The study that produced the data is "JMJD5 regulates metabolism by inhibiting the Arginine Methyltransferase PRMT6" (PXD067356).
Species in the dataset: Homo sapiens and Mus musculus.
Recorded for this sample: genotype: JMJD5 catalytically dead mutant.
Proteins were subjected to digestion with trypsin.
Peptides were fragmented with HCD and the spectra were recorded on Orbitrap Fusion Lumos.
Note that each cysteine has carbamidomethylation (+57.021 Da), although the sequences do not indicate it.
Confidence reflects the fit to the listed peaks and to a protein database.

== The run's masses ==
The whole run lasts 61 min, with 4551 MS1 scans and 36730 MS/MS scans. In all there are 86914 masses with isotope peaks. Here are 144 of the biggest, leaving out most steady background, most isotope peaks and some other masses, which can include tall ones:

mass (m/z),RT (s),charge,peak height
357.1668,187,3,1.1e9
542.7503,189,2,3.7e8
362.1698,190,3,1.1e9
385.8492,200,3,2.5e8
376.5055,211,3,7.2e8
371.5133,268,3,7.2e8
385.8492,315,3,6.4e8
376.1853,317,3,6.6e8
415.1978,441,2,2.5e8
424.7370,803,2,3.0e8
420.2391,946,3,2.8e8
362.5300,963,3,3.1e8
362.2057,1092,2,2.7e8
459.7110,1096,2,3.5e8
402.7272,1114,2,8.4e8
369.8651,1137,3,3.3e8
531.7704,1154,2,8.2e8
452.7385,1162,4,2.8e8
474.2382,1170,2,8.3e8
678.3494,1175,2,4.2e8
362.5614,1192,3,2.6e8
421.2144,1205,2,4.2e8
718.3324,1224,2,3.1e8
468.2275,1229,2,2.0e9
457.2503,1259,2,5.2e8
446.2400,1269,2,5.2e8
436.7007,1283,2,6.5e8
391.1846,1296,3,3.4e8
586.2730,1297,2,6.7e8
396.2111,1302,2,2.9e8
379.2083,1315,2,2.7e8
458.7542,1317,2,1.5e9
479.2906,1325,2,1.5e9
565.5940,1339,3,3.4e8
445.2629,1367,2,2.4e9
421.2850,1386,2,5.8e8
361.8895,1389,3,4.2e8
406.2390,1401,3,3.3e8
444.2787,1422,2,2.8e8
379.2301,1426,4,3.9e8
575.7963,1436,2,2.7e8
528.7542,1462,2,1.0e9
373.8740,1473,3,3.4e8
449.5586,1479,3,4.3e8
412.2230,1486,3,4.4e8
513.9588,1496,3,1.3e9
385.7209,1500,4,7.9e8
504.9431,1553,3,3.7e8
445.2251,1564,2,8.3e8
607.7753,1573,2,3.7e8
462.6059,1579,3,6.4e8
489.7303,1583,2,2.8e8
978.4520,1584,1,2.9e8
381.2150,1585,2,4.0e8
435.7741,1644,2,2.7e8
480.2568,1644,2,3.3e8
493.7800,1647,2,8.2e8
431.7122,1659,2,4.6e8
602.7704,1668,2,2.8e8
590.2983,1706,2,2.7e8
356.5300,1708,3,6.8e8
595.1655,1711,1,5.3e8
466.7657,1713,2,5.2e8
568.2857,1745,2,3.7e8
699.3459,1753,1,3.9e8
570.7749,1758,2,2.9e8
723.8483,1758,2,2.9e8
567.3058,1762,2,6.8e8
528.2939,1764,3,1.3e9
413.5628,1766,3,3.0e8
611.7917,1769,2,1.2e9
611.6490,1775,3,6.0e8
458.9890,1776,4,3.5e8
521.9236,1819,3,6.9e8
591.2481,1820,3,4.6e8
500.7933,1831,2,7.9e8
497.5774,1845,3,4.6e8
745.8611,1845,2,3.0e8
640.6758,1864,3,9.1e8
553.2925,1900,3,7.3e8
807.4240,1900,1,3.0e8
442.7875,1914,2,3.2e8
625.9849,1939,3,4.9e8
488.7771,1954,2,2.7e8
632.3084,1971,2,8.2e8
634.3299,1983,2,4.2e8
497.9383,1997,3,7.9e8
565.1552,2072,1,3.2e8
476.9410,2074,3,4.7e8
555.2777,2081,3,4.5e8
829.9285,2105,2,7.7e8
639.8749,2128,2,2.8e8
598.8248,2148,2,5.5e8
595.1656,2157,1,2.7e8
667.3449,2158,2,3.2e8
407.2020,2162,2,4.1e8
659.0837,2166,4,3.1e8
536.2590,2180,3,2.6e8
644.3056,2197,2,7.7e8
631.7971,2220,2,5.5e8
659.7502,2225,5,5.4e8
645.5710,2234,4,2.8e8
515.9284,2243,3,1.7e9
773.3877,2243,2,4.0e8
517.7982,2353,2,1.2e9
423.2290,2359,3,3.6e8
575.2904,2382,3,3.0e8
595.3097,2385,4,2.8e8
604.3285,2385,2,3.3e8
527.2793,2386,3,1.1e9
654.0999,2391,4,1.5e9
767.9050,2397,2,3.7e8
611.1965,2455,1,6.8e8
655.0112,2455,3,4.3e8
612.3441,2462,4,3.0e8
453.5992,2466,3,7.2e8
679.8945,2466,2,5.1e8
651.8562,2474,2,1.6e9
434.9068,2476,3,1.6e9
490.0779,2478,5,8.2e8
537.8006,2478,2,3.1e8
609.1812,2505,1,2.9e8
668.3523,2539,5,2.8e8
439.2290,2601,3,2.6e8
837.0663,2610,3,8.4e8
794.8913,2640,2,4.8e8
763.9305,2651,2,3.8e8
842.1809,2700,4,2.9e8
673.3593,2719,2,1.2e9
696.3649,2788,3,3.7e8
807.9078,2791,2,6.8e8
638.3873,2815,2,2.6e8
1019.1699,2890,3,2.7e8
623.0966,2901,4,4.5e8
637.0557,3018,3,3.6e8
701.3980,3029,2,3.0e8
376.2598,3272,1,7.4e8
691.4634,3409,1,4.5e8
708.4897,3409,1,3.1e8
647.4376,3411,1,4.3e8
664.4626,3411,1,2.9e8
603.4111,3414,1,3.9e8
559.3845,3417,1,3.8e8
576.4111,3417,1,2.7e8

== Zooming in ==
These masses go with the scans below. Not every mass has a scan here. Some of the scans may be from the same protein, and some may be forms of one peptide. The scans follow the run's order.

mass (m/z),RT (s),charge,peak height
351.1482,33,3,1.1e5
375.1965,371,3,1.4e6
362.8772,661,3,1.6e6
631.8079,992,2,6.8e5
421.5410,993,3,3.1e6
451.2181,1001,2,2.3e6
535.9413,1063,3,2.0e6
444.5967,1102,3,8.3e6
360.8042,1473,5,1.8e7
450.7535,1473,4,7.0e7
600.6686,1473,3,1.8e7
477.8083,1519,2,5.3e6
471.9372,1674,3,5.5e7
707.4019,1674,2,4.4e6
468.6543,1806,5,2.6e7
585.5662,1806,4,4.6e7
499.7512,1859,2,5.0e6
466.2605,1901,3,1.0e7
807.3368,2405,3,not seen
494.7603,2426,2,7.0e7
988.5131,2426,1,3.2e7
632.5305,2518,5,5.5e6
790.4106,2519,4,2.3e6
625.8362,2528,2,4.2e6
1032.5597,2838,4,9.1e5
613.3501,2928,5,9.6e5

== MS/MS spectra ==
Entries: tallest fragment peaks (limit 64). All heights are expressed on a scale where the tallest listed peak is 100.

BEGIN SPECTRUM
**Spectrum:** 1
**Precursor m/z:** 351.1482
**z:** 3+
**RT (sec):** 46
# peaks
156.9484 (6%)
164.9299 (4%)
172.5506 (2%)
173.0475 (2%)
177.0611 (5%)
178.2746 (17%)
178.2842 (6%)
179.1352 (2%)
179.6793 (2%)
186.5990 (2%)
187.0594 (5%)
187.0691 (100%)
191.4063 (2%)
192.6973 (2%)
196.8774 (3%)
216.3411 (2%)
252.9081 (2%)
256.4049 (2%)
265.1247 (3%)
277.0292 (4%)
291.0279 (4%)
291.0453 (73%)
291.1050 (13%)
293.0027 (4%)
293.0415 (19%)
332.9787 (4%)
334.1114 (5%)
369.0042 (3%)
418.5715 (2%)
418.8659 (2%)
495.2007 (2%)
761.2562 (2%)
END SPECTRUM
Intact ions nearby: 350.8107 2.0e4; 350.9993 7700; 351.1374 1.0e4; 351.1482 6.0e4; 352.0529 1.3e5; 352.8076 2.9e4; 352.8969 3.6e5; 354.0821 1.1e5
Proposed peptides: unidentified

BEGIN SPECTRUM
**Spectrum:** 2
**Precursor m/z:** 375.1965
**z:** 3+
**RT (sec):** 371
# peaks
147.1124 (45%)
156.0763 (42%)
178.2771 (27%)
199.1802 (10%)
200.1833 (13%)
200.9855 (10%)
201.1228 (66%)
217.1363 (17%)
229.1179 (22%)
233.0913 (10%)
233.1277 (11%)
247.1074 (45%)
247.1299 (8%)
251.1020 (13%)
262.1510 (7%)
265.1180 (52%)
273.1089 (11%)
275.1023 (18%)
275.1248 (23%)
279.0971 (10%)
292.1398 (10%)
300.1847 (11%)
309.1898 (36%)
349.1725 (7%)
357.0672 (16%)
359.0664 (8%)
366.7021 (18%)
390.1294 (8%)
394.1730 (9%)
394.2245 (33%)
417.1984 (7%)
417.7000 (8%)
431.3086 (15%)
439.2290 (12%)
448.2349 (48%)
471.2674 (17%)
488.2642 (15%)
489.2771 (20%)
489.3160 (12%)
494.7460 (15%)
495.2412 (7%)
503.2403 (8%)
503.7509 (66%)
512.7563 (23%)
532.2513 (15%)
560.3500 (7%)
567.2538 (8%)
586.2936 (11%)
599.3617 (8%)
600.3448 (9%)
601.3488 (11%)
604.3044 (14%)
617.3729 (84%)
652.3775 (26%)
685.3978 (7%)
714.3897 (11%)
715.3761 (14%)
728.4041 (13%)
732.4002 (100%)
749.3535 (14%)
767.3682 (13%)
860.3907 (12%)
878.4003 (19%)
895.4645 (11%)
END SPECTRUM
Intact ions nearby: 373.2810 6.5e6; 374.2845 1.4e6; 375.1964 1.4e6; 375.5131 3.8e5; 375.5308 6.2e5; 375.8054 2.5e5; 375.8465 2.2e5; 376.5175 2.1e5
Proposed peptides:
  VEYDGERKK (prob. 99%)
Source protein: Serine/threonine-protein kinase PLK1 (PLK1, P53350)
Fragment annotation:
- y1, 147.1124
- a2, 201.1228
- b2, 229.1179
- internal YD-CO, 251.1020
- internal YD, 279.0971
- y5-H2O++, 300.1847
- y5++, 309.1898
- y6++, 366.7021
- y3, 431.3086
- y7-H2O++, 439.2290
- y7++, 448.2349
- internal GERK, 471.2674
- y8-H2O++, 503.7509
- y8++, 512.7563
- y4, 560.3500
- y5-H2O, 599.3617
- y5-NH3, 600.3448
- y5, 617.3729
- y6-H2O, 714.3897
- y6-NH3, 715.3761
- y6, 732.4002
- y7, 895.4645

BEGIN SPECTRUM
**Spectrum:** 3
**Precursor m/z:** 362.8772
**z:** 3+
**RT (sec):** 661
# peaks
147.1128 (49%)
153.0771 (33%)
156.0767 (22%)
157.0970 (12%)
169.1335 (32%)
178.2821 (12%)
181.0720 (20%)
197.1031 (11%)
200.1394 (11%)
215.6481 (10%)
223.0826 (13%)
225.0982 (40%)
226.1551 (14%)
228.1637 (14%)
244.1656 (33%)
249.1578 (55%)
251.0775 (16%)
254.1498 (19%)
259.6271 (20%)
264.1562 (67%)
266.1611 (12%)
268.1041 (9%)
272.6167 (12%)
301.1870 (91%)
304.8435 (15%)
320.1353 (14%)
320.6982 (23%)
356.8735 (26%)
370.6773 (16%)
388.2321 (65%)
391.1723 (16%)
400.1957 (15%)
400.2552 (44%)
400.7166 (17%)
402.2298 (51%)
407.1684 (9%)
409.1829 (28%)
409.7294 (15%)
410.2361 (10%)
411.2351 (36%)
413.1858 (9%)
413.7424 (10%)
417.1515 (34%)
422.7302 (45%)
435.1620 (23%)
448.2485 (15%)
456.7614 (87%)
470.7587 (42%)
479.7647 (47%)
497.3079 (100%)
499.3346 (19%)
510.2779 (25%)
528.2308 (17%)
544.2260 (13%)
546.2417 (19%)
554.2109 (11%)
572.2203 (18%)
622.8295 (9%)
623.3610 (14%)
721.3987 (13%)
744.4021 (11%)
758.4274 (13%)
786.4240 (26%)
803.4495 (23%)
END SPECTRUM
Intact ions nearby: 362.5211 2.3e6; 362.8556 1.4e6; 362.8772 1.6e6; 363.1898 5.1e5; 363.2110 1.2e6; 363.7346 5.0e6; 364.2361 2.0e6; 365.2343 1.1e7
Proposed peptides:
  RVRDLYHK (prob. 98%)
Source protein: Symplekin (SYMPK, Q92797)
Fragment annotation:
- y1, 147.1128
- b4++, 264.1562
- y2-H2O, 266.1611
- b5++, 320.6982
- prec-H2O+++, 356.8735
- b6++, 402.2298
- b7++, 470.7587
- b4-NH3, 510.2779
- b5-NH3, 623.3610
- b6-NH3, 786.4240
- b6, 803.4495

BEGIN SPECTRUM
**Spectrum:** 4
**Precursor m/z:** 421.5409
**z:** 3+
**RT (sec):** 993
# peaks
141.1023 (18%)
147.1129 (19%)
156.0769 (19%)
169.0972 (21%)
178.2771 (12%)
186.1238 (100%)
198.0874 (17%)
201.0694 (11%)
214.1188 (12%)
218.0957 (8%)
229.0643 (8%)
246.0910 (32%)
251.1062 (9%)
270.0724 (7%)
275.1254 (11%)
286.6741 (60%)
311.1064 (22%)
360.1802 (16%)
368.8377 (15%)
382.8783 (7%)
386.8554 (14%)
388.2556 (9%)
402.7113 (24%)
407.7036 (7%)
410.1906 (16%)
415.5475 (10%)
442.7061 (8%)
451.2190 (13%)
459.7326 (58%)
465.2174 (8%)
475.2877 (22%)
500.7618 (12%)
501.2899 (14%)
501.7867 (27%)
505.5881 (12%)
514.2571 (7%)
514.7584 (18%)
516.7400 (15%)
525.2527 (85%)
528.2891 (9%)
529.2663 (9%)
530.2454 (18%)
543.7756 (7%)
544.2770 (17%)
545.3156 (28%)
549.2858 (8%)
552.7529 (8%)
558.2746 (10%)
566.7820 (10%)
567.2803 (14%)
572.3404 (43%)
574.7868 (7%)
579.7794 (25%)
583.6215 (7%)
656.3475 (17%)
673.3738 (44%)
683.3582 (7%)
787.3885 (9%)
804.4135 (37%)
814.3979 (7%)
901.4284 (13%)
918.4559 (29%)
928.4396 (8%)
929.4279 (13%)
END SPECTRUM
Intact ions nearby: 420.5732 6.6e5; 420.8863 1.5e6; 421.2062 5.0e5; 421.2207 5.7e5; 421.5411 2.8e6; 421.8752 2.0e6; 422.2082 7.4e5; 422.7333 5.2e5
Proposed peptides:
  NVMNMQNRQK (prob. 99%)
Source protein: E3 ubiquitin-protein ligase UBR5 (UBR5, O95071)
Fragment annotation:
- y1, 147.1129
- a2, 186.1238
- b2, 214.1188
- internal MN-CO, 218.0957
- internal MN, 246.0910
- y6++, 402.7113
- y7-NH3++, 451.2190
- y7++, 459.7326
- y8-NH3++, 516.7400
- y8++, 525.2527
- y4-NH3, 528.2891
- y4, 545.3156
- y9++, 574.7868
- y5-NH3, 656.3475
- y5, 673.3738
- y6-NH3, 787.3885
- y6, 804.4135
- y7-NH3, 901.4284
- y7, 918.4559

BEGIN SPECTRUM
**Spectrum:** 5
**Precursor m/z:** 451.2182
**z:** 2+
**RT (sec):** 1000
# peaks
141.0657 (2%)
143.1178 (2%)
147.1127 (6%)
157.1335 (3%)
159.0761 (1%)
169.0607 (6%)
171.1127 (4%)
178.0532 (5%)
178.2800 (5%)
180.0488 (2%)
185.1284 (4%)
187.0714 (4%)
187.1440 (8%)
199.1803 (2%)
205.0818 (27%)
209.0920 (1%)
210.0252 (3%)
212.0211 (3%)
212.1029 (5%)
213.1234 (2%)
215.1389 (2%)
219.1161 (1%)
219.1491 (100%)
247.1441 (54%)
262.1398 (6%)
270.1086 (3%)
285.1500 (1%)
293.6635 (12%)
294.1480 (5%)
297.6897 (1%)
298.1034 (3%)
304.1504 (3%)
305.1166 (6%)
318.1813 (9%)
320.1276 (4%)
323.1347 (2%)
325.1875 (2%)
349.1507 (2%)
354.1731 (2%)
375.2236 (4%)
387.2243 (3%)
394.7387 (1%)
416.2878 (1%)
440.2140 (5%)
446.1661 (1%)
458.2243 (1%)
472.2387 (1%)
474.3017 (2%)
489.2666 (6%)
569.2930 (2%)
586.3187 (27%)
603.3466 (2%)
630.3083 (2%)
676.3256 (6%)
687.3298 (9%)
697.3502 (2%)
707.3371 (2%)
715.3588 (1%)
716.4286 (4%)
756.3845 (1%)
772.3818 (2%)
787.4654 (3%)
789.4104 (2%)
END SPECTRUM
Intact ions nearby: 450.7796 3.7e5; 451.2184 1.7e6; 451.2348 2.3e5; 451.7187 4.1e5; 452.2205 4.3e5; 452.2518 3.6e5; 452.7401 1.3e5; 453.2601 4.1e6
Proposed peptides:
  EGEPNLDK (prob. 99%)
Source protein: E3 ubiquitin-protein ligase UBR5 (UBR5, O95071)
Fragment annotation:
- y1, 147.1127
- a2, 159.0761
- b2-H2O, 169.0607
- b2, 187.0714
- y2, 262.1398
- y5-NH3++, 285.1500
- y5++, 293.6635
- b3-H2O, 298.1034
- internal PNL, 325.1875
- y3, 375.2236
- internal PNLD, 440.2140
- y4-NH3, 472.2387
- y4, 489.2666
- y5-NH3, 569.2930
- y5, 586.3187
- y6-H2O, 697.3502
- y6, 715.3588
- y7, 772.3818

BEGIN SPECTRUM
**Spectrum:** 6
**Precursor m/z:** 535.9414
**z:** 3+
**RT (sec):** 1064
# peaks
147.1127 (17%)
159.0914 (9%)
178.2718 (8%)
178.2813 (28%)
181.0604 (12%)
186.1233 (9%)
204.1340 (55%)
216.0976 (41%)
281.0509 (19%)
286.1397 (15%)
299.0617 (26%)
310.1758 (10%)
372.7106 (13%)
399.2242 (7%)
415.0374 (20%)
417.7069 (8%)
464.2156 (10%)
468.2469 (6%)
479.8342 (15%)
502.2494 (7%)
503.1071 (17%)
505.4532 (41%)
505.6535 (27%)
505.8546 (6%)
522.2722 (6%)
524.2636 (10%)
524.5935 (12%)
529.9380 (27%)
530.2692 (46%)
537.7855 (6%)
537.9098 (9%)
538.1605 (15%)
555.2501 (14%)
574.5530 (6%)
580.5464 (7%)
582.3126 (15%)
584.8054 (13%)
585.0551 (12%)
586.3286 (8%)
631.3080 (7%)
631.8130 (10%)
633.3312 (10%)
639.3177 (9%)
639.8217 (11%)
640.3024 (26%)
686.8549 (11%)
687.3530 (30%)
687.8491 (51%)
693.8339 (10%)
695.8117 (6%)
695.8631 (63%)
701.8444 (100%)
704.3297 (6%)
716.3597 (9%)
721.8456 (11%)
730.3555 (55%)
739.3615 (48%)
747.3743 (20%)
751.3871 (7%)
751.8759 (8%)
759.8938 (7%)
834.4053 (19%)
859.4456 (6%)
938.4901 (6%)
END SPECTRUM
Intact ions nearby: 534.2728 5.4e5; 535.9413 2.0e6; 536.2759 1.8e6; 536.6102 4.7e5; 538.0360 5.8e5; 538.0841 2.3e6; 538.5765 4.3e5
Proposed peptides:
  SQIRTWSNSRGEGK (prob. 99%)
Source protein: Replication protein A 70 kDa DNA-binding subunit (RPA1, P27694)
Fragment annotation:
- y1, 147.1127
- immonium W, 159.0914
- y2-H2O, 186.1233
- y2, 204.1340
- b2, 216.0976
- y8++, 417.7069
- prec-H2O+++, 529.9380
- prec-NH3+++, 530.2692
- b5, 586.3286
- y6, 633.3312
- y11++, 639.3177
- y11++ 13C, 639.8217
- y12-H2O++, 686.8549
- y12-NH3++, 687.3530
- y12++, 695.8631
- b12++, 701.8444
- b13-NH3++, 721.8456
- b13++, 730.3555
- y7, 747.3743
- y13++, 759.8938
- y8, 834.4053
- b7, 859.4456

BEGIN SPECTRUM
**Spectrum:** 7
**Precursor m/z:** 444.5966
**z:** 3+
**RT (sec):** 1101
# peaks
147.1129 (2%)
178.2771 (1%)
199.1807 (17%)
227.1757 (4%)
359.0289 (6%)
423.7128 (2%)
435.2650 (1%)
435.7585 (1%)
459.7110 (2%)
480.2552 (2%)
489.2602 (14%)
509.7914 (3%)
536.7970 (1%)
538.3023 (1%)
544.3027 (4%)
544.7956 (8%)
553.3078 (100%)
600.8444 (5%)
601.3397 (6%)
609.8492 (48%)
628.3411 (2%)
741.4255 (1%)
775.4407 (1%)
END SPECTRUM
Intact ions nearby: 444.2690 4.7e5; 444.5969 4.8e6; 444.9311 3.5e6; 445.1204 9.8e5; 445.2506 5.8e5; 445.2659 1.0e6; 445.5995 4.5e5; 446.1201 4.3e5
Proposed peptides:
  LLSSRSASNRLK (prob. 99%)
Source protein: Serine/threonine-protein kinase PLK1 (PLK1, P53350)
Fragment annotation:
- y1, 147.1129
- a2, 199.1807
- b2, 227.1757
- y9++, 509.7914
- b10++, 536.7970
- y10-H2O++, 544.3027
- y10-NH3++, 544.7956
- y10++, 553.3078
- y11-H2O++, 600.8444
- y11-NH3++, 601.3397
- y11++, 609.8492
- y7, 775.4407

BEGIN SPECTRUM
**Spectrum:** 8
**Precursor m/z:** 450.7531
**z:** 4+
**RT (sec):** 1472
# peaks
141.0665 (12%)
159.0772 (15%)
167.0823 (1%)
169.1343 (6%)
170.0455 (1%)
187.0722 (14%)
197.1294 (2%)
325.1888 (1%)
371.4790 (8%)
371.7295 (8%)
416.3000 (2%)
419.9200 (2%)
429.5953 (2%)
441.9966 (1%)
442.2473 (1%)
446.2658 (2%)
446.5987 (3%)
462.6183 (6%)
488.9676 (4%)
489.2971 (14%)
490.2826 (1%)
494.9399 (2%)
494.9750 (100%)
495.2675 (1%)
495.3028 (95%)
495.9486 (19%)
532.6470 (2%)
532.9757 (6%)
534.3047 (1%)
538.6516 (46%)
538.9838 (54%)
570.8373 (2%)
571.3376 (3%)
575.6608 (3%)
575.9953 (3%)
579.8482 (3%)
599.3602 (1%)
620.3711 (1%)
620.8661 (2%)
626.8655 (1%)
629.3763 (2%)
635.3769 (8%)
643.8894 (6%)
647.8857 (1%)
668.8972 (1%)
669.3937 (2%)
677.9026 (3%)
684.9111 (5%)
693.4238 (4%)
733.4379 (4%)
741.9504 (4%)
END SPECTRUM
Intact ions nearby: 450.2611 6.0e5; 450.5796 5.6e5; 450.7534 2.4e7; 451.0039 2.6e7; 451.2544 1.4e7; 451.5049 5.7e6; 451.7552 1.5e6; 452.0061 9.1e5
Proposed peptides:
  GEMPVQLTSRREIRK (prob. 90%)
Source protein: Ankyrin repeat domain-containing protein 40 (ANKRD40, Q6AI12)
Fragment annotation:
- a2, 159.0772
- internal PV-CO, 169.1343
- b2, 187.0722
- internal PV, 197.1294
- internal PVQ, 325.1888
- y12++++, 371.4790
- y12++++ 13C, 371.7295
- y3, 416.3000
- y10+++, 429.5953
- y11+++, 462.6183
- y13+++, 538.6516
- y13+++ 13C, 538.9838
- y10-NH3++, 635.3769
- y10++, 643.8894
- y11-NH3++, 684.9111
- y11++, 693.4238
- y12-NH3++, 733.4379
- y12++, 741.9504

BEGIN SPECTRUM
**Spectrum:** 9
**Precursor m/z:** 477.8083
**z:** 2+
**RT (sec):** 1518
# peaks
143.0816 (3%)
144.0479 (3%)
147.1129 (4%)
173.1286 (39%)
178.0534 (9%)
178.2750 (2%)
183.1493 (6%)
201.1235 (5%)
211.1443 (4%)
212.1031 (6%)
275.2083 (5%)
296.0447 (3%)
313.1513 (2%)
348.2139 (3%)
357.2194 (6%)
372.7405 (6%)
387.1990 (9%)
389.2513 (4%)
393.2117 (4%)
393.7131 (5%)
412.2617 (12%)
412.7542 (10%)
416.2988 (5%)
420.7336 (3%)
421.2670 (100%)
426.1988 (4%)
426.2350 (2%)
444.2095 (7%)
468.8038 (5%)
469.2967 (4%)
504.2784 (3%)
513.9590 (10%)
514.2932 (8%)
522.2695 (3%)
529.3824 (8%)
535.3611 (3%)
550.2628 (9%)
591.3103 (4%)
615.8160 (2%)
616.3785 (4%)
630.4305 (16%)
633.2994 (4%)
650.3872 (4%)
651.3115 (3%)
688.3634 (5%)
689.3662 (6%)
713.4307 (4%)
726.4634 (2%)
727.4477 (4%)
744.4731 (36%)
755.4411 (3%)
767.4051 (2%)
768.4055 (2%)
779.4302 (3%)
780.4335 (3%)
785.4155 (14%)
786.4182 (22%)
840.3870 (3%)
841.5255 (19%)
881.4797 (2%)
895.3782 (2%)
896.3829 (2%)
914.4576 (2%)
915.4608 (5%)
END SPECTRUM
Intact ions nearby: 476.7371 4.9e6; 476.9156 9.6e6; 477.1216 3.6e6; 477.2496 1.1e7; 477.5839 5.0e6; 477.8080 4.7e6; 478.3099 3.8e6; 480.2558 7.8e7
Proposed peptides:
  LPNTLLRK (prob. 99%)
Source protein: Ankyrin repeat domain-containing protein 40 (ANKRD40, Q6AI12) (or a close relative)
Fragment annotation:
- y1, 147.1129
- a2, 183.1493
- b2, 211.1443
- internal PN, 212.1031
- internal PNT, 313.1513
- y6++, 372.7405
- y7-H2O++, 412.2617
- y7-NH3++, 412.7542
- y3, 416.2988
- y7++, 421.2670
- b4, 426.2350
- prec-H2O++, 468.8038
- prec-NH3++, 469.2967
- y4, 529.3824
- y5, 630.4305
- y6-H2O, 726.4634
- y6-NH3, 727.4477
- y6, 744.4731
- y7, 841.5255
Probably co-isolated: SLDAKEPPSDLTR, charge 3, m/z 476.92; its peaks: b2 201.1235, y3 389.2513, y4 504.2784, y5 591.3103, y6 688.3634, y7 785.4155, y8 914.4576

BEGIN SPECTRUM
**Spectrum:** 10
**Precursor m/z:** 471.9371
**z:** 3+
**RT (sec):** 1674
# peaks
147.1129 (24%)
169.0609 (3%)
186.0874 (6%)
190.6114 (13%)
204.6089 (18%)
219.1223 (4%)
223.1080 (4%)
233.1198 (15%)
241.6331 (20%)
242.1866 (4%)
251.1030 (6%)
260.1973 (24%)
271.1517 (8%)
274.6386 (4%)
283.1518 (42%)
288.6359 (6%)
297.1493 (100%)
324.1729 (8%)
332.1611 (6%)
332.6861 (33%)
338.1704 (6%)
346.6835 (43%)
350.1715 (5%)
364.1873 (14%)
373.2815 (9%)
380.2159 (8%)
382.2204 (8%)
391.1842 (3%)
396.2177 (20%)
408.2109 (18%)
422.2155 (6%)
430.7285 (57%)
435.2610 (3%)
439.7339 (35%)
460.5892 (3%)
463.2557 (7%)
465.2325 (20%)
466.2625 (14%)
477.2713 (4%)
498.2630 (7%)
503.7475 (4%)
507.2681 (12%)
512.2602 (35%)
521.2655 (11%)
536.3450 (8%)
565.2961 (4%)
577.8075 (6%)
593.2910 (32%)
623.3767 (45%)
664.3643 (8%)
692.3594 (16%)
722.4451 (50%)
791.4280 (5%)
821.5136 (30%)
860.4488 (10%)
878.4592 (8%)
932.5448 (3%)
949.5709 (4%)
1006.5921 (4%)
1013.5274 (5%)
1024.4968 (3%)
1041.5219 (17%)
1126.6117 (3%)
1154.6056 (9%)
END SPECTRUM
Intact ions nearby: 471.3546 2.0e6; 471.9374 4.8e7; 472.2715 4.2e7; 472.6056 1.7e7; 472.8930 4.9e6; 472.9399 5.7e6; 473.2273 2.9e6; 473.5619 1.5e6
Proposed peptides:
  RNHGQVVSYLLK (prob. 99%)
Source protein: Ankyrin repeat domain-containing protein 40 (ANKRD40, Q6AI12)
Fragment annotation:
- y1, 147.1129
- internal GQ, 186.0874
- b3++, 204.6089
- internal SY-CO, 223.1080
- b4++, 233.1198
- y2-H2O, 242.1866
- internal SY, 251.1030
- y2, 260.1973
- b2, 271.1517
- b5-NH3++, 288.6359
- b5++, 297.1493
- internal VSY-H2O, 332.1611
- b6-NH3++, 338.1704
- b6++, 346.6835
- internal VSY, 350.1715
- internal SYL, 364.1873
- y3, 373.2815
- a3, 380.2159
- b3-NH3, 391.1842
- b7++, 396.2177
- b3, 408.2109
- internal HGQV, 422.2155
- b8-H2O++, 430.7285
- b8++, 439.7339
- internal VSYL, 463.2557
- b4, 465.2325
- prec-NH3+++, 466.2625
- internal SYLL, 477.2713
- b9-H2O++, 512.2602
- b9++, 521.2655
- y4, 536.3450
- a5, 565.2961
- b10++, 577.8075
- b5, 593.2910
- y5, 623.3767
- a6, 664.3643
- b6, 692.3594
- y6, 722.4451
- b7, 791.4280
- y7, 821.5136
- b8-H2O, 860.4488
- b8, 878.4592
- y8-NH3, 932.5448
- y8, 949.5709
- y9, 1006.5921
- a9, 1013.5274
- b9-NH3, 1024.4968
- b9, 1041.5219
- a10, 1126.6117
- b10, 1154.6056

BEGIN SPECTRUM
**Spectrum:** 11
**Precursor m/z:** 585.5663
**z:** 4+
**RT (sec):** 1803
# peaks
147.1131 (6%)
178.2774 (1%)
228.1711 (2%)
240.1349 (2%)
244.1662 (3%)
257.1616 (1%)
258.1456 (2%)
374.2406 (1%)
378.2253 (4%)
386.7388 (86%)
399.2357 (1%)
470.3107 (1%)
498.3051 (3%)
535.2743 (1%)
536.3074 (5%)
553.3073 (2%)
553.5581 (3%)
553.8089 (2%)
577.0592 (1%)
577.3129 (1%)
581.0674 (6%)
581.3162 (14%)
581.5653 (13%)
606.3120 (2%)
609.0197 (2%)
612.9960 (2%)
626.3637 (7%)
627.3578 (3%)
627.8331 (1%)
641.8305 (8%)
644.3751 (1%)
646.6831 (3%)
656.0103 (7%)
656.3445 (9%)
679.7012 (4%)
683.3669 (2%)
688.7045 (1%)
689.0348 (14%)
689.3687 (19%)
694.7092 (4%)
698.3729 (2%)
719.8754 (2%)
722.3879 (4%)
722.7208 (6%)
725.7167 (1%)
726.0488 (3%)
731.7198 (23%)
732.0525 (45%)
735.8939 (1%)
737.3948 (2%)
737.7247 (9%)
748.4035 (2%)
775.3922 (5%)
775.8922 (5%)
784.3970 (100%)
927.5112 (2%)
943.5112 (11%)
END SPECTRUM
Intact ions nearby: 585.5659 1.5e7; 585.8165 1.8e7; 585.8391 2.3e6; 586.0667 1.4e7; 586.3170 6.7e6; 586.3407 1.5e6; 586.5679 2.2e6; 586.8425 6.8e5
Proposed peptides:
  EQQERLREAAALGDIREVQK (prob. 99%)
Source protein: Ankyrin repeat domain-containing protein 40 (ANKRD40, Q6AI12)
Fragment annotation:
- y1, 147.1131
- y2-H2O, 257.1616
- y2-NH3, 258.1456
- y3, 374.2406
- y6-NH3++, 378.2253
- y6++, 386.7388
- internal ERL, 399.2357
- internal IREV, 498.3051
- b8++, 535.2743
- y19++++, 553.3073
- y19++++ 13C, 553.5581
- y19++++ 13C2, 553.8089
- prec-H2O++++, 581.0674
- prec-NH3++++, 581.3162
- prec-NH3++++ 13C, 581.5653
- b10++, 606.3120
- y16+++, 609.0197
- b16+++, 612.9960
- b11++, 641.8305
- b17+++, 656.0103
- b17+++ 13C, 656.3445
- b18+++, 689.0348
- b12-H2O++, 689.3687
- b12++, 698.3729
- b19+++, 731.7198
- b19+++ 13C, 732.0525
- b14-H2O++, 775.3922
- b14-H2O++ 13C, 775.8922
- b6, 784.3970

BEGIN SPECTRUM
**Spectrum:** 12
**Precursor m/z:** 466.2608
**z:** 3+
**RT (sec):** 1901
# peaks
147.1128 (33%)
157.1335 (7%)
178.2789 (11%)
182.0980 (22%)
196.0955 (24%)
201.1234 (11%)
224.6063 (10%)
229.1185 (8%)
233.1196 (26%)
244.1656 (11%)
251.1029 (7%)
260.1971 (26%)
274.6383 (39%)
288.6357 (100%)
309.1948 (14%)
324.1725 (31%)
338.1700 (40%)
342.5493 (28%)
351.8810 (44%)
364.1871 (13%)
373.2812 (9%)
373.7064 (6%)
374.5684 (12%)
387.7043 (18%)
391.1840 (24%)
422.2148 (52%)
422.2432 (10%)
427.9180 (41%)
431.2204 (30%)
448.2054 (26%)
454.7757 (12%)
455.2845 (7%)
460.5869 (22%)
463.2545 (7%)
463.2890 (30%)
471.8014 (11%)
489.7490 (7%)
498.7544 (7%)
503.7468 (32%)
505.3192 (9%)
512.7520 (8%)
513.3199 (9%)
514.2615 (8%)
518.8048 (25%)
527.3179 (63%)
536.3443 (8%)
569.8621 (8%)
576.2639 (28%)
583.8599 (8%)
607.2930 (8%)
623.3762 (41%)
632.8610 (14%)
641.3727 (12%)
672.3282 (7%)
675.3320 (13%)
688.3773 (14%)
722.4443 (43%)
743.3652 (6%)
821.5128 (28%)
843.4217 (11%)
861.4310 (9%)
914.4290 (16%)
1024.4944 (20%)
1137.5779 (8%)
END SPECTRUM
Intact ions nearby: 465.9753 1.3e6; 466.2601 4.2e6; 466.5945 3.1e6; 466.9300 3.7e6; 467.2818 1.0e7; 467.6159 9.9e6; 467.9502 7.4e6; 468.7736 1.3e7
Against scan 10, this peptide measures about 17.03 Da lighter. Shared peaks include scan 10's y1, y2, y3, y4, y5, y6 and y7. Moved by the same mass, divided by the ion's charge: scan 10's b3 to 391.1840, b3++ to 196.0955, b4 to 448.2054, b4++ to 224.6063, b5 to 576.2639.
Proposed peptides:
  RN(-17.03)HGQVVSYLLK (prob. 70%)
Source protein: Ankyrin repeat domain-containing protein 40 (ANKRD40, Q6AI12), if the peptide is right
Fragment annotation:
- y1, 147.1128
- b3++, 196.0955
- b4++, 224.6063
- internal SY, 251.1029
- y2, 260.1971
- b5++, 288.6357
- b6++, 338.1700
- internal SYL, 364.1871
- y3, 373.2812
- b7++, 387.7043
- b3, 391.1840
- b8-H2O++, 422.2148
- b8++, 431.2204
- b4, 448.2054
- prec-NH3+++, 460.5869
- internal VSYL, 463.2545
- b9-H2O++, 503.7468
- b9++, 512.7520
- y4, 536.3443
- b5, 576.2639
- y5, 623.3762
- b6, 675.3320
- y6, 722.4443
- y7, 821.5128
- b8-H2O, 843.4217
- b8, 861.4310
- b9, 1024.4944
- b10, 1137.5779

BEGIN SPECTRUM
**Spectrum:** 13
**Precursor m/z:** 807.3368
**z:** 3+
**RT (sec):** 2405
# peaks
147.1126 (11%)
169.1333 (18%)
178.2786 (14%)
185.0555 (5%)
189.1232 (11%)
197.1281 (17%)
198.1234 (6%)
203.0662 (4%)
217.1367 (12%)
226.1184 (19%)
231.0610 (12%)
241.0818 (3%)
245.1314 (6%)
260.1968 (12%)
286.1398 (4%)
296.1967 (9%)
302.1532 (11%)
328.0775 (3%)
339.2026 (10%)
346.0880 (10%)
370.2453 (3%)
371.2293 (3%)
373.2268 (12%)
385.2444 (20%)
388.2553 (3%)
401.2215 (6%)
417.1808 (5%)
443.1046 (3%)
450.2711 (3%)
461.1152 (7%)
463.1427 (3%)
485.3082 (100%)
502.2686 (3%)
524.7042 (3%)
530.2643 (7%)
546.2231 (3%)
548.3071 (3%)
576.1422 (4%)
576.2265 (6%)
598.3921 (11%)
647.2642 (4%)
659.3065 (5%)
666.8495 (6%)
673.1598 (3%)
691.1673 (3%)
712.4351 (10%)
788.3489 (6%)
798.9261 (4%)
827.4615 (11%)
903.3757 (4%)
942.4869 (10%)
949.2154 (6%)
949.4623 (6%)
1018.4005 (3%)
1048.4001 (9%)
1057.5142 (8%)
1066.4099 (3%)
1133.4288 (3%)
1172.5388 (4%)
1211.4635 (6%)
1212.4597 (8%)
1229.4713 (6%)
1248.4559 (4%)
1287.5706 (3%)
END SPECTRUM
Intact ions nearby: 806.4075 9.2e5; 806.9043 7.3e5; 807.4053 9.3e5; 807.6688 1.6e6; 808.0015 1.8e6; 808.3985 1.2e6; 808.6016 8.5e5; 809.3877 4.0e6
Proposed peptides:
  IMGVEEEDDDDDDDDNLPQLK (prob. 99%)
Source protein: Ankyrin repeat domain-containing protein 40 (ANKRD40, Q6AI12)
Fragment annotation:
- y1, 147.1126
- internal PQ-CO, 198.1234
- internal DD-CO, 203.0662
- a2, 217.1367
- internal PQ, 226.1184
- internal DD, 231.0610
- b2, 245.1314
- y2, 260.1968
- internal GVE, 286.1398
- b3, 302.1532
- internal LPQ, 339.2026
- internal DDD, 346.0880
- y3-H2O, 370.2453
- y3-NH3, 371.2293
- a4, 373.2268
- y3, 388.2553
- b4, 401.2215
- internal MGVE, 417.1808
- internal DDDD, 461.1152
- y4, 485.3082
- a5, 502.2686
- b5, 530.2643
- y5, 598.3921
- b6, 659.3065
- y6, 712.4351
- b7, 788.3489
- y7, 827.4615
- b8, 903.3757
- y8, 942.4869
- b9, 1018.4005
- y9, 1057.5142
- b10, 1133.4288
- y10, 1172.5388
- b11, 1248.4559
- y11, 1287.5706

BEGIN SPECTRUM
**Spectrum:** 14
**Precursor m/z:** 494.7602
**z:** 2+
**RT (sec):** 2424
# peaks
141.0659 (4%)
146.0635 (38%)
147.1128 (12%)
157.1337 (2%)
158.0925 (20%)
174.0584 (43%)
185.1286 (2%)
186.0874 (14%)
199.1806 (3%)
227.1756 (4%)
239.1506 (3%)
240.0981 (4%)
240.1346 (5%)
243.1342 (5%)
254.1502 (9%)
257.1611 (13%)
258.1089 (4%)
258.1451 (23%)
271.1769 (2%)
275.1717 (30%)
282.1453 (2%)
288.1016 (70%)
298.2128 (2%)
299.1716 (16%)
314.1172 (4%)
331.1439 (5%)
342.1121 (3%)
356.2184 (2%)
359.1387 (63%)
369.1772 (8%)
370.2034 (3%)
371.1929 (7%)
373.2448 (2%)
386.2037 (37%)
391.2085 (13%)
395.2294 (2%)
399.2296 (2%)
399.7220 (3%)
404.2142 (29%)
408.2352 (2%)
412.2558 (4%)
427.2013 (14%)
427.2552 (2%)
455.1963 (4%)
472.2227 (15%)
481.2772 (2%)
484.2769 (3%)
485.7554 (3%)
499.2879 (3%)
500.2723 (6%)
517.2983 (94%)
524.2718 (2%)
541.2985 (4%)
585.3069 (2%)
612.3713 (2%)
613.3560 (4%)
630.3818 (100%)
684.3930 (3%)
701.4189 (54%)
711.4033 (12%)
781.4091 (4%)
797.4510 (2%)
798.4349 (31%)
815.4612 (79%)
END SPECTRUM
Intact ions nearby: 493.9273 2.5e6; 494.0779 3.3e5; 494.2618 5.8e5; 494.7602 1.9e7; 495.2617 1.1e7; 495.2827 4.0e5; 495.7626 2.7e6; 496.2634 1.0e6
Proposed peptides:
  (+42.01)-MNALLEQK (prob. 99%)
Source protein: Ankyrin repeat domain-containing protein 40 (ANKRD40, Q6AI12)
Fragment annotation:
- a1, 146.0635
- y1, 147.1128
- internal AL-CO, 157.1337
- internal NA-CO, 158.0925
- b1, 174.0584
- internal AL, 185.1286
- internal NA, 186.0874
- internal LL-CO, 199.1806
- internal LL, 227.1756
- internal EQ-H2O, 240.0981
- internal LE, 243.1342
- y2-H2O, 257.1611
- internal EQ, 258.1089
- y2-NH3, 258.1451
- y2, 275.1717
- b2, 288.1016
- internal ALL, 298.2128
- internal NAL, 299.1716
- a3, 331.1439
- b3-NH3, 342.1121
- internal LLE, 356.2184
- b3, 359.1387
- internal LEQ, 371.1929
- y3-H2O, 386.2037
- y7-H2O++, 399.2296
- y7-NH3++, 399.7220
- y3, 404.2142
- y7++, 408.2352
- internal NALL, 412.2558
- internal ALLE, 427.2552
- b4-NH3, 455.1963
- b4, 472.2227
- internal LLEQ, 484.2769
- prec-H2O++, 485.7554
- y4-H2O, 499.2879
- y4-NH3, 500.2723
- y4, 517.2983
- b5, 585.3069
- y5-H2O, 612.3713
- y5-NH3, 613.3560
- y5, 630.3818
- y6-NH3, 684.3930
- y6, 701.4189
- y7-H2O, 797.4510
- y7-NH3, 798.4349
- y7, 815.4612

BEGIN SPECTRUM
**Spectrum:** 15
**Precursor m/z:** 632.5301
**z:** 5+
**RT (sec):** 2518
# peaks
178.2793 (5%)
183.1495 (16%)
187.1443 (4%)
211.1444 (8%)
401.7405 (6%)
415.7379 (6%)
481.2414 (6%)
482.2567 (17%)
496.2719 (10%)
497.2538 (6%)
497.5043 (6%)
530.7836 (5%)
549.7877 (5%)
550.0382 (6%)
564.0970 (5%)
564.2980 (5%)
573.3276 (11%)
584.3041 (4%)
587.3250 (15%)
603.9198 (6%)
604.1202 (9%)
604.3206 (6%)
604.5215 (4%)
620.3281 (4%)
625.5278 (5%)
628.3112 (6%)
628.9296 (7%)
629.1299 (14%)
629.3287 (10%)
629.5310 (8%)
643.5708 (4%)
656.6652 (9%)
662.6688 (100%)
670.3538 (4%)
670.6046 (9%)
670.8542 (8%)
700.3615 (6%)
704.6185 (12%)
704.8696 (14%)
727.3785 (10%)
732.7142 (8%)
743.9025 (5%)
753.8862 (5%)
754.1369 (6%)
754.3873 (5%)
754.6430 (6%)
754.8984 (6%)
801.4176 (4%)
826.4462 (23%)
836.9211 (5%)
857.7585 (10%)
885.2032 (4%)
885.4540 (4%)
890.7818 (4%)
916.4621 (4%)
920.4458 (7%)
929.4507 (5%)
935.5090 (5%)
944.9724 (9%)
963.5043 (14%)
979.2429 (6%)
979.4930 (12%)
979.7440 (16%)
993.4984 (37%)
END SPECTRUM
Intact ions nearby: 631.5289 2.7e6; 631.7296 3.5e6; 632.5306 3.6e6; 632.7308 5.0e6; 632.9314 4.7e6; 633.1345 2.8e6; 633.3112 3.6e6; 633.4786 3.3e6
Proposed peptides:
  (+42.01)-TSIHFVVHPLPGTEDQLNDRLREVSEK (prob. 90%)
Source protein: E3 ubiquitin-protein ligase UBR5 (UBR5, O95071)
Fragment annotation:
- internal PL-CO, 183.1495
- internal PL, 211.1444
- b4, 481.2414
- b8++, 482.2567
- y12+++, 496.2719
- b9++, 530.7836
- b10++, 587.3250
- y26^5, 603.9198
- y26^5 13C, 604.1202
- y26^5 13C2, 604.3206
- y26^5 13C3, 604.5215
- b5, 628.3112
- prec-H2O^5, 628.9296
- prec-NH3^5, 629.1299
- prec-NH3^5 13C, 629.3287
- prec-NH3^5 13C2, 629.5310
- y17+++, 662.6688
- y18+++, 700.3615
- b6, 727.3785
- y19+++, 732.7142
- y12++, 743.9025
- y13++, 801.4176
- b7, 826.4462
- b15++, 836.9211
- y15++, 916.4621
- a8, 935.5090
- y16++, 944.9724
- b8, 963.5043
- y17++, 993.4984

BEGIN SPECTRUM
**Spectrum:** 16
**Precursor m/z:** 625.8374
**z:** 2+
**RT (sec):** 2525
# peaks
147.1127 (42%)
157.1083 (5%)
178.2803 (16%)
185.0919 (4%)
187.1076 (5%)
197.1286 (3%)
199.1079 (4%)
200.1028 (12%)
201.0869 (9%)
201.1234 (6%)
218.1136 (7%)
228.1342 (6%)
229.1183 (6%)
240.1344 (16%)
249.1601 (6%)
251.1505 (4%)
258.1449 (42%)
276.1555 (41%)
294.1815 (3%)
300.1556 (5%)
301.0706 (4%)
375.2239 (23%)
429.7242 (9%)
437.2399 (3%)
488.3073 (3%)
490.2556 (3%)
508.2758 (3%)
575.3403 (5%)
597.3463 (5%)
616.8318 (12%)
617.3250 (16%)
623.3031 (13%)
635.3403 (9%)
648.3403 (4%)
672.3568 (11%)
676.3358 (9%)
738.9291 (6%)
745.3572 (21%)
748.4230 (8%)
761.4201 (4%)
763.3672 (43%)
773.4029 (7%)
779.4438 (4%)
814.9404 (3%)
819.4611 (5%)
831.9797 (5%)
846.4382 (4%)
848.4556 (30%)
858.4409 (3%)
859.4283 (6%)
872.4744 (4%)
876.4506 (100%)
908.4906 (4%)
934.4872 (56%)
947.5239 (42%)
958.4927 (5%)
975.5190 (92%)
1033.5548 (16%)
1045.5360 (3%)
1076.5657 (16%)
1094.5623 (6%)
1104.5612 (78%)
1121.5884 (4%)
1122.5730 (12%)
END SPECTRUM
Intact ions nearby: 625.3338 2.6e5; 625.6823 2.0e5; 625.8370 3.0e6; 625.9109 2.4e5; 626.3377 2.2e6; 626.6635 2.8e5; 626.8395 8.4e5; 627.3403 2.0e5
Proposed peptides:
  RWFWSIVEK (prob. 99%)
Source protein: E3 ubiquitin-protein ligase UBR5 (UBR5, O95071)
Fragment annotation:
- y1, 147.1127
- internal SI, 201.1234
- internal VE, 229.1183
- y2-H2O, 258.1449
- y2, 276.1555
- y3, 375.2239
- b6-H2O++, 429.7242
- y4, 488.3073
- b3, 490.2556
- y5, 575.3403
- prec-H2O++, 616.8318
- prec-NH3++, 617.3250
- a4, 648.3403
- b4, 676.3358
- b5-H2O, 745.3572
- y6, 761.4201
- b5, 763.3672
- a6, 848.4556
- b6-H2O, 858.4409
- b6-NH3, 859.4283
- b6, 876.4506
- y7, 908.4906
- a7, 947.5239
- b7-NH3, 958.4927
- b7, 975.5190
- y8-H2O, 1076.5657
- y8, 1094.5623
- b8, 1104.5612
Probably co-isolated: TPLPPELADVQA, charge 2, m/z 625.83; its peaks: b2 199.1079, y2 218.1136, b6 635.3403, b7 748.4230, b8 819.4611, b9 934.4872, b10 1033.5548

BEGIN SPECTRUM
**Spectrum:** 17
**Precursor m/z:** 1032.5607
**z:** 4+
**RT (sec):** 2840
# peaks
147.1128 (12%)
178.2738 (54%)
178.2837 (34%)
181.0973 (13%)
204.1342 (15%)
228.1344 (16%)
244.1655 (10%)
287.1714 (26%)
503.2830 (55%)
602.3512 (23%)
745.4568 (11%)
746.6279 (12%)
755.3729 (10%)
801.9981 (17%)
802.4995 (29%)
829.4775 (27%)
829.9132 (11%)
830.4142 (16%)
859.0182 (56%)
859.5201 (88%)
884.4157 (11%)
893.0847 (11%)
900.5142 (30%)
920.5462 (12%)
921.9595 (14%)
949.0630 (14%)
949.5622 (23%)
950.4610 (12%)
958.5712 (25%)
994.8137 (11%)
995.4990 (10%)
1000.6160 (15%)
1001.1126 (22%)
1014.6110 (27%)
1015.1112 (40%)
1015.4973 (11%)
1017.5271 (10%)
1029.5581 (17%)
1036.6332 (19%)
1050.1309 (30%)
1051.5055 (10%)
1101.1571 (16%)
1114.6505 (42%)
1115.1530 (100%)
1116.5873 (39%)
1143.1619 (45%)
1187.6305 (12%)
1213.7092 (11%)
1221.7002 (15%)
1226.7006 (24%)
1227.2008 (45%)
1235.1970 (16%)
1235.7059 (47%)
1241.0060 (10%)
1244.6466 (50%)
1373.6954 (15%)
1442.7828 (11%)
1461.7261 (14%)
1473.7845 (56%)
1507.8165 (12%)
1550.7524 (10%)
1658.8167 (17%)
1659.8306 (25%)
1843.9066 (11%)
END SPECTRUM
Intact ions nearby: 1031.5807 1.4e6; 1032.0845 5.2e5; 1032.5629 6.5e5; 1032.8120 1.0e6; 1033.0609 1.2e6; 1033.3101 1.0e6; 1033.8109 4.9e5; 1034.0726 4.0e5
Proposed peptides:
  (+42.01)-MLARRKPVLPALTINPTIAEGPSPTSEGASEANLVDLQK (prob. 85%)
Source protein: Dual specificity mitogen-activated protein kinase kinase 2 (MAP2K2, P36507)
Fragment annotation:
- y1, 147.1128
- internal IN, 228.1344
- y4, 503.2830
- y5, 602.3512
- b13++, 745.4568
- b14++, 801.9981
- b14++ 13C, 802.4995
- y7, 829.4775
- y16++, 829.9132
- y16++ 13C, 830.4142
- b15++, 859.0182
- b15++ 13C, 859.5201
- y8, 900.5142
- y18++, 921.9595
- b17-H2O++, 949.0630
- b17-NH3++, 949.5622
- y19++, 950.4610
- b18++, 1014.6110
- b18++ 13C, 1015.1112
- y9, 1029.5581
- b19++, 1050.1309
- b20++, 1114.6505
- b20++ 13C, 1115.1530
- y10, 1116.5873
- b21++, 1143.1619
- y11, 1187.6305
- b23-NH3++, 1226.7006
- b23-NH3++ 13C, 1227.2008
- b23++, 1235.1970
- y12, 1244.6466
- y13, 1373.6954
- y16, 1658.8167
- y16 13C, 1659.8306

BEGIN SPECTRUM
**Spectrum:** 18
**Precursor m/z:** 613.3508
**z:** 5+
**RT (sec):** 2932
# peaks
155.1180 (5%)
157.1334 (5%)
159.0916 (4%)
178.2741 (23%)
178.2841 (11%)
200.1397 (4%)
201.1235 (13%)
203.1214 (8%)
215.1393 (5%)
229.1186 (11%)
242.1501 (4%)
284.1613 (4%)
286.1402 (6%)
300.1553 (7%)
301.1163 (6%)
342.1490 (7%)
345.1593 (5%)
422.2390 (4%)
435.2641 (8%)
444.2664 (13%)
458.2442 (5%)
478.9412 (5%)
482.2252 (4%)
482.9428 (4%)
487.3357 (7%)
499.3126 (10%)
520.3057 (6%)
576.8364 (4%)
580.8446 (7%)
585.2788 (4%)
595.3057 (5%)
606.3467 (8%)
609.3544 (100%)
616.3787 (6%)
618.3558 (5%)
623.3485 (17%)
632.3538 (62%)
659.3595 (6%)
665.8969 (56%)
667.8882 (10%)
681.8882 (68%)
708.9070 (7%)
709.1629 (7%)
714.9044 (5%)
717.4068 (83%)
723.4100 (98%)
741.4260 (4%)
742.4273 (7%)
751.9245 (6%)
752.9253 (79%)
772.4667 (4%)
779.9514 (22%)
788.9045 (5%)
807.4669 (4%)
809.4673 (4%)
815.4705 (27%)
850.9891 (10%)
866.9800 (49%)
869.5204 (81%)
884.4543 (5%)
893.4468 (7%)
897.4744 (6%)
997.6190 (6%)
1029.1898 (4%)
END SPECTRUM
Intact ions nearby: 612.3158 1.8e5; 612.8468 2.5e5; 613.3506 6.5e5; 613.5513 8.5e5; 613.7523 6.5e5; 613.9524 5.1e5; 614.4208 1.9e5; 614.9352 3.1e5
Proposed peptides:
  VMNILHRIASQVAALDLGYKPGVEAIRK (prob. 99%)
Source protein: NADH-ubiquinone oxidoreductase 75 kDa subunit, mitochondrial (NDUFS1, P28331)
Fragment annotation:
- y3-NH3++, 200.1397
- internal LD-CO, 201.1235
- a2, 203.1214
- internal LD, 229.1186
- internal VAA, 242.1501
- internal DLG, 286.1402
- internal ALD, 300.1553
- b3, 345.1593
- y8++, 435.2641
- y12+++, 444.2664
- b4, 458.2442
- y4, 487.3357
- y9++, 499.3126
- y14+++, 520.3057
- y10++, 580.8446
- y11++, 609.3544
- y5, 616.3787
- b11-H2O++, 623.3485
- b11++, 632.3538
- y12++, 665.8969
- b12++, 681.8882
- b13++, 717.4068
- y13++, 723.4100
- b14++, 752.9253
- y7, 772.4667
- y14++, 779.9514
- b15++, 809.4673
- y15++, 815.4705
- y16++, 850.9891
- b16++, 866.9800
- y8, 869.5204
- y9, 997.6190

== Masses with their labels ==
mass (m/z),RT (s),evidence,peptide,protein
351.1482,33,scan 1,no label,-
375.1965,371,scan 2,VEYDGERKK,PLK1
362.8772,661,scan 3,RVRDLYHK,SYMPK
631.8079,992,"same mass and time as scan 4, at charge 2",NVMNMQNRQK,UBR5
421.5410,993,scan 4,NVMNMQNRQK,UBR5
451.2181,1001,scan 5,EGEPNLDK,UBR5
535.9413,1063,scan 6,SQIRTWSNSRGEGK,RPA1
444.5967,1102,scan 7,LLSSRSASNRLK,PLK1
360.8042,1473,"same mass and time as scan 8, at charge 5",GEMPVQLTSRREIRK,ANKRD40
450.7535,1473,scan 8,GEMPVQLTSRREIRK,ANKRD40
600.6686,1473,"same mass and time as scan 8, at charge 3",GEMPVQLTSRREIRK,ANKRD40
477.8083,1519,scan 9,LPNTLLRK,ANKRD40 (or a close relative)
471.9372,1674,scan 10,RNHGQVVSYLLK,ANKRD40
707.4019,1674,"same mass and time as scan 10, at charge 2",RNHGQVVSYLLK,ANKRD40
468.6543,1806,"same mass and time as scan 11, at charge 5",EQQERLREAAALGDIREVQK,ANKRD40
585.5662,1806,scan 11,EQQERLREAAALGDIREVQK,ANKRD40
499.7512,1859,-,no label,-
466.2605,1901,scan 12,RN(-17.03)HGQVVSYLLK (uncertain),"ANKRD40, if the peptide is right"
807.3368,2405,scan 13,IMGVEEEDDDDDDDDNLPQLK,ANKRD40
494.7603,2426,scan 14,(+42.01)-MNALLEQK,ANKRD40
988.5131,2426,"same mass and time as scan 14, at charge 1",(+42.01)-MNALLEQK,ANKRD40
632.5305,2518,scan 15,(+42.01)-TSIHFVVHPLPGTEDQLNDRLREVSEK,UBR5
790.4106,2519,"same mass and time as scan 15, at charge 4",(+42.01)-TSIHFVVHPLPGTEDQLNDRLREVSEK,UBR5
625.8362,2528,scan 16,RWFWSIVEK,UBR5
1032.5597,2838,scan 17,(+42.01)-MLARRKPVLPALTINPTIAEGPSPTSEGASEANLVDLQK,MAP2K2
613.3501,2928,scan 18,VMNILHRIASQVAALDLGYKPGVEAIRK,NDUFS1

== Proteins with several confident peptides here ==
- Scans 2 and 7: 2 peptides of Serine/threonine-protein kinase PLK1 (PLK1, P53350). These scans cover residues 201-209 and 590-601 of its 603 residues.
- Scans 4, 5, 15 and 16: 4 peptides of E3 ubiquitin-protein ligase UBR5 (UBR5, O95071). These scans cover residues 2-28, 338-345, 2110-2119 and 2712-2720 of its 2799 residues.
- Scans 8, 9, 10, 11, 13 and 14: 6 peptides of Ankyrin repeat domain-containing protein 40 (ANKRD40, Q6AI12). These scans cover residues 1-28, 54-65, 77-112 and 313-320 of its 368 residues. 1 of the peptides could also come from a close relative. Scan 12 may belong here too.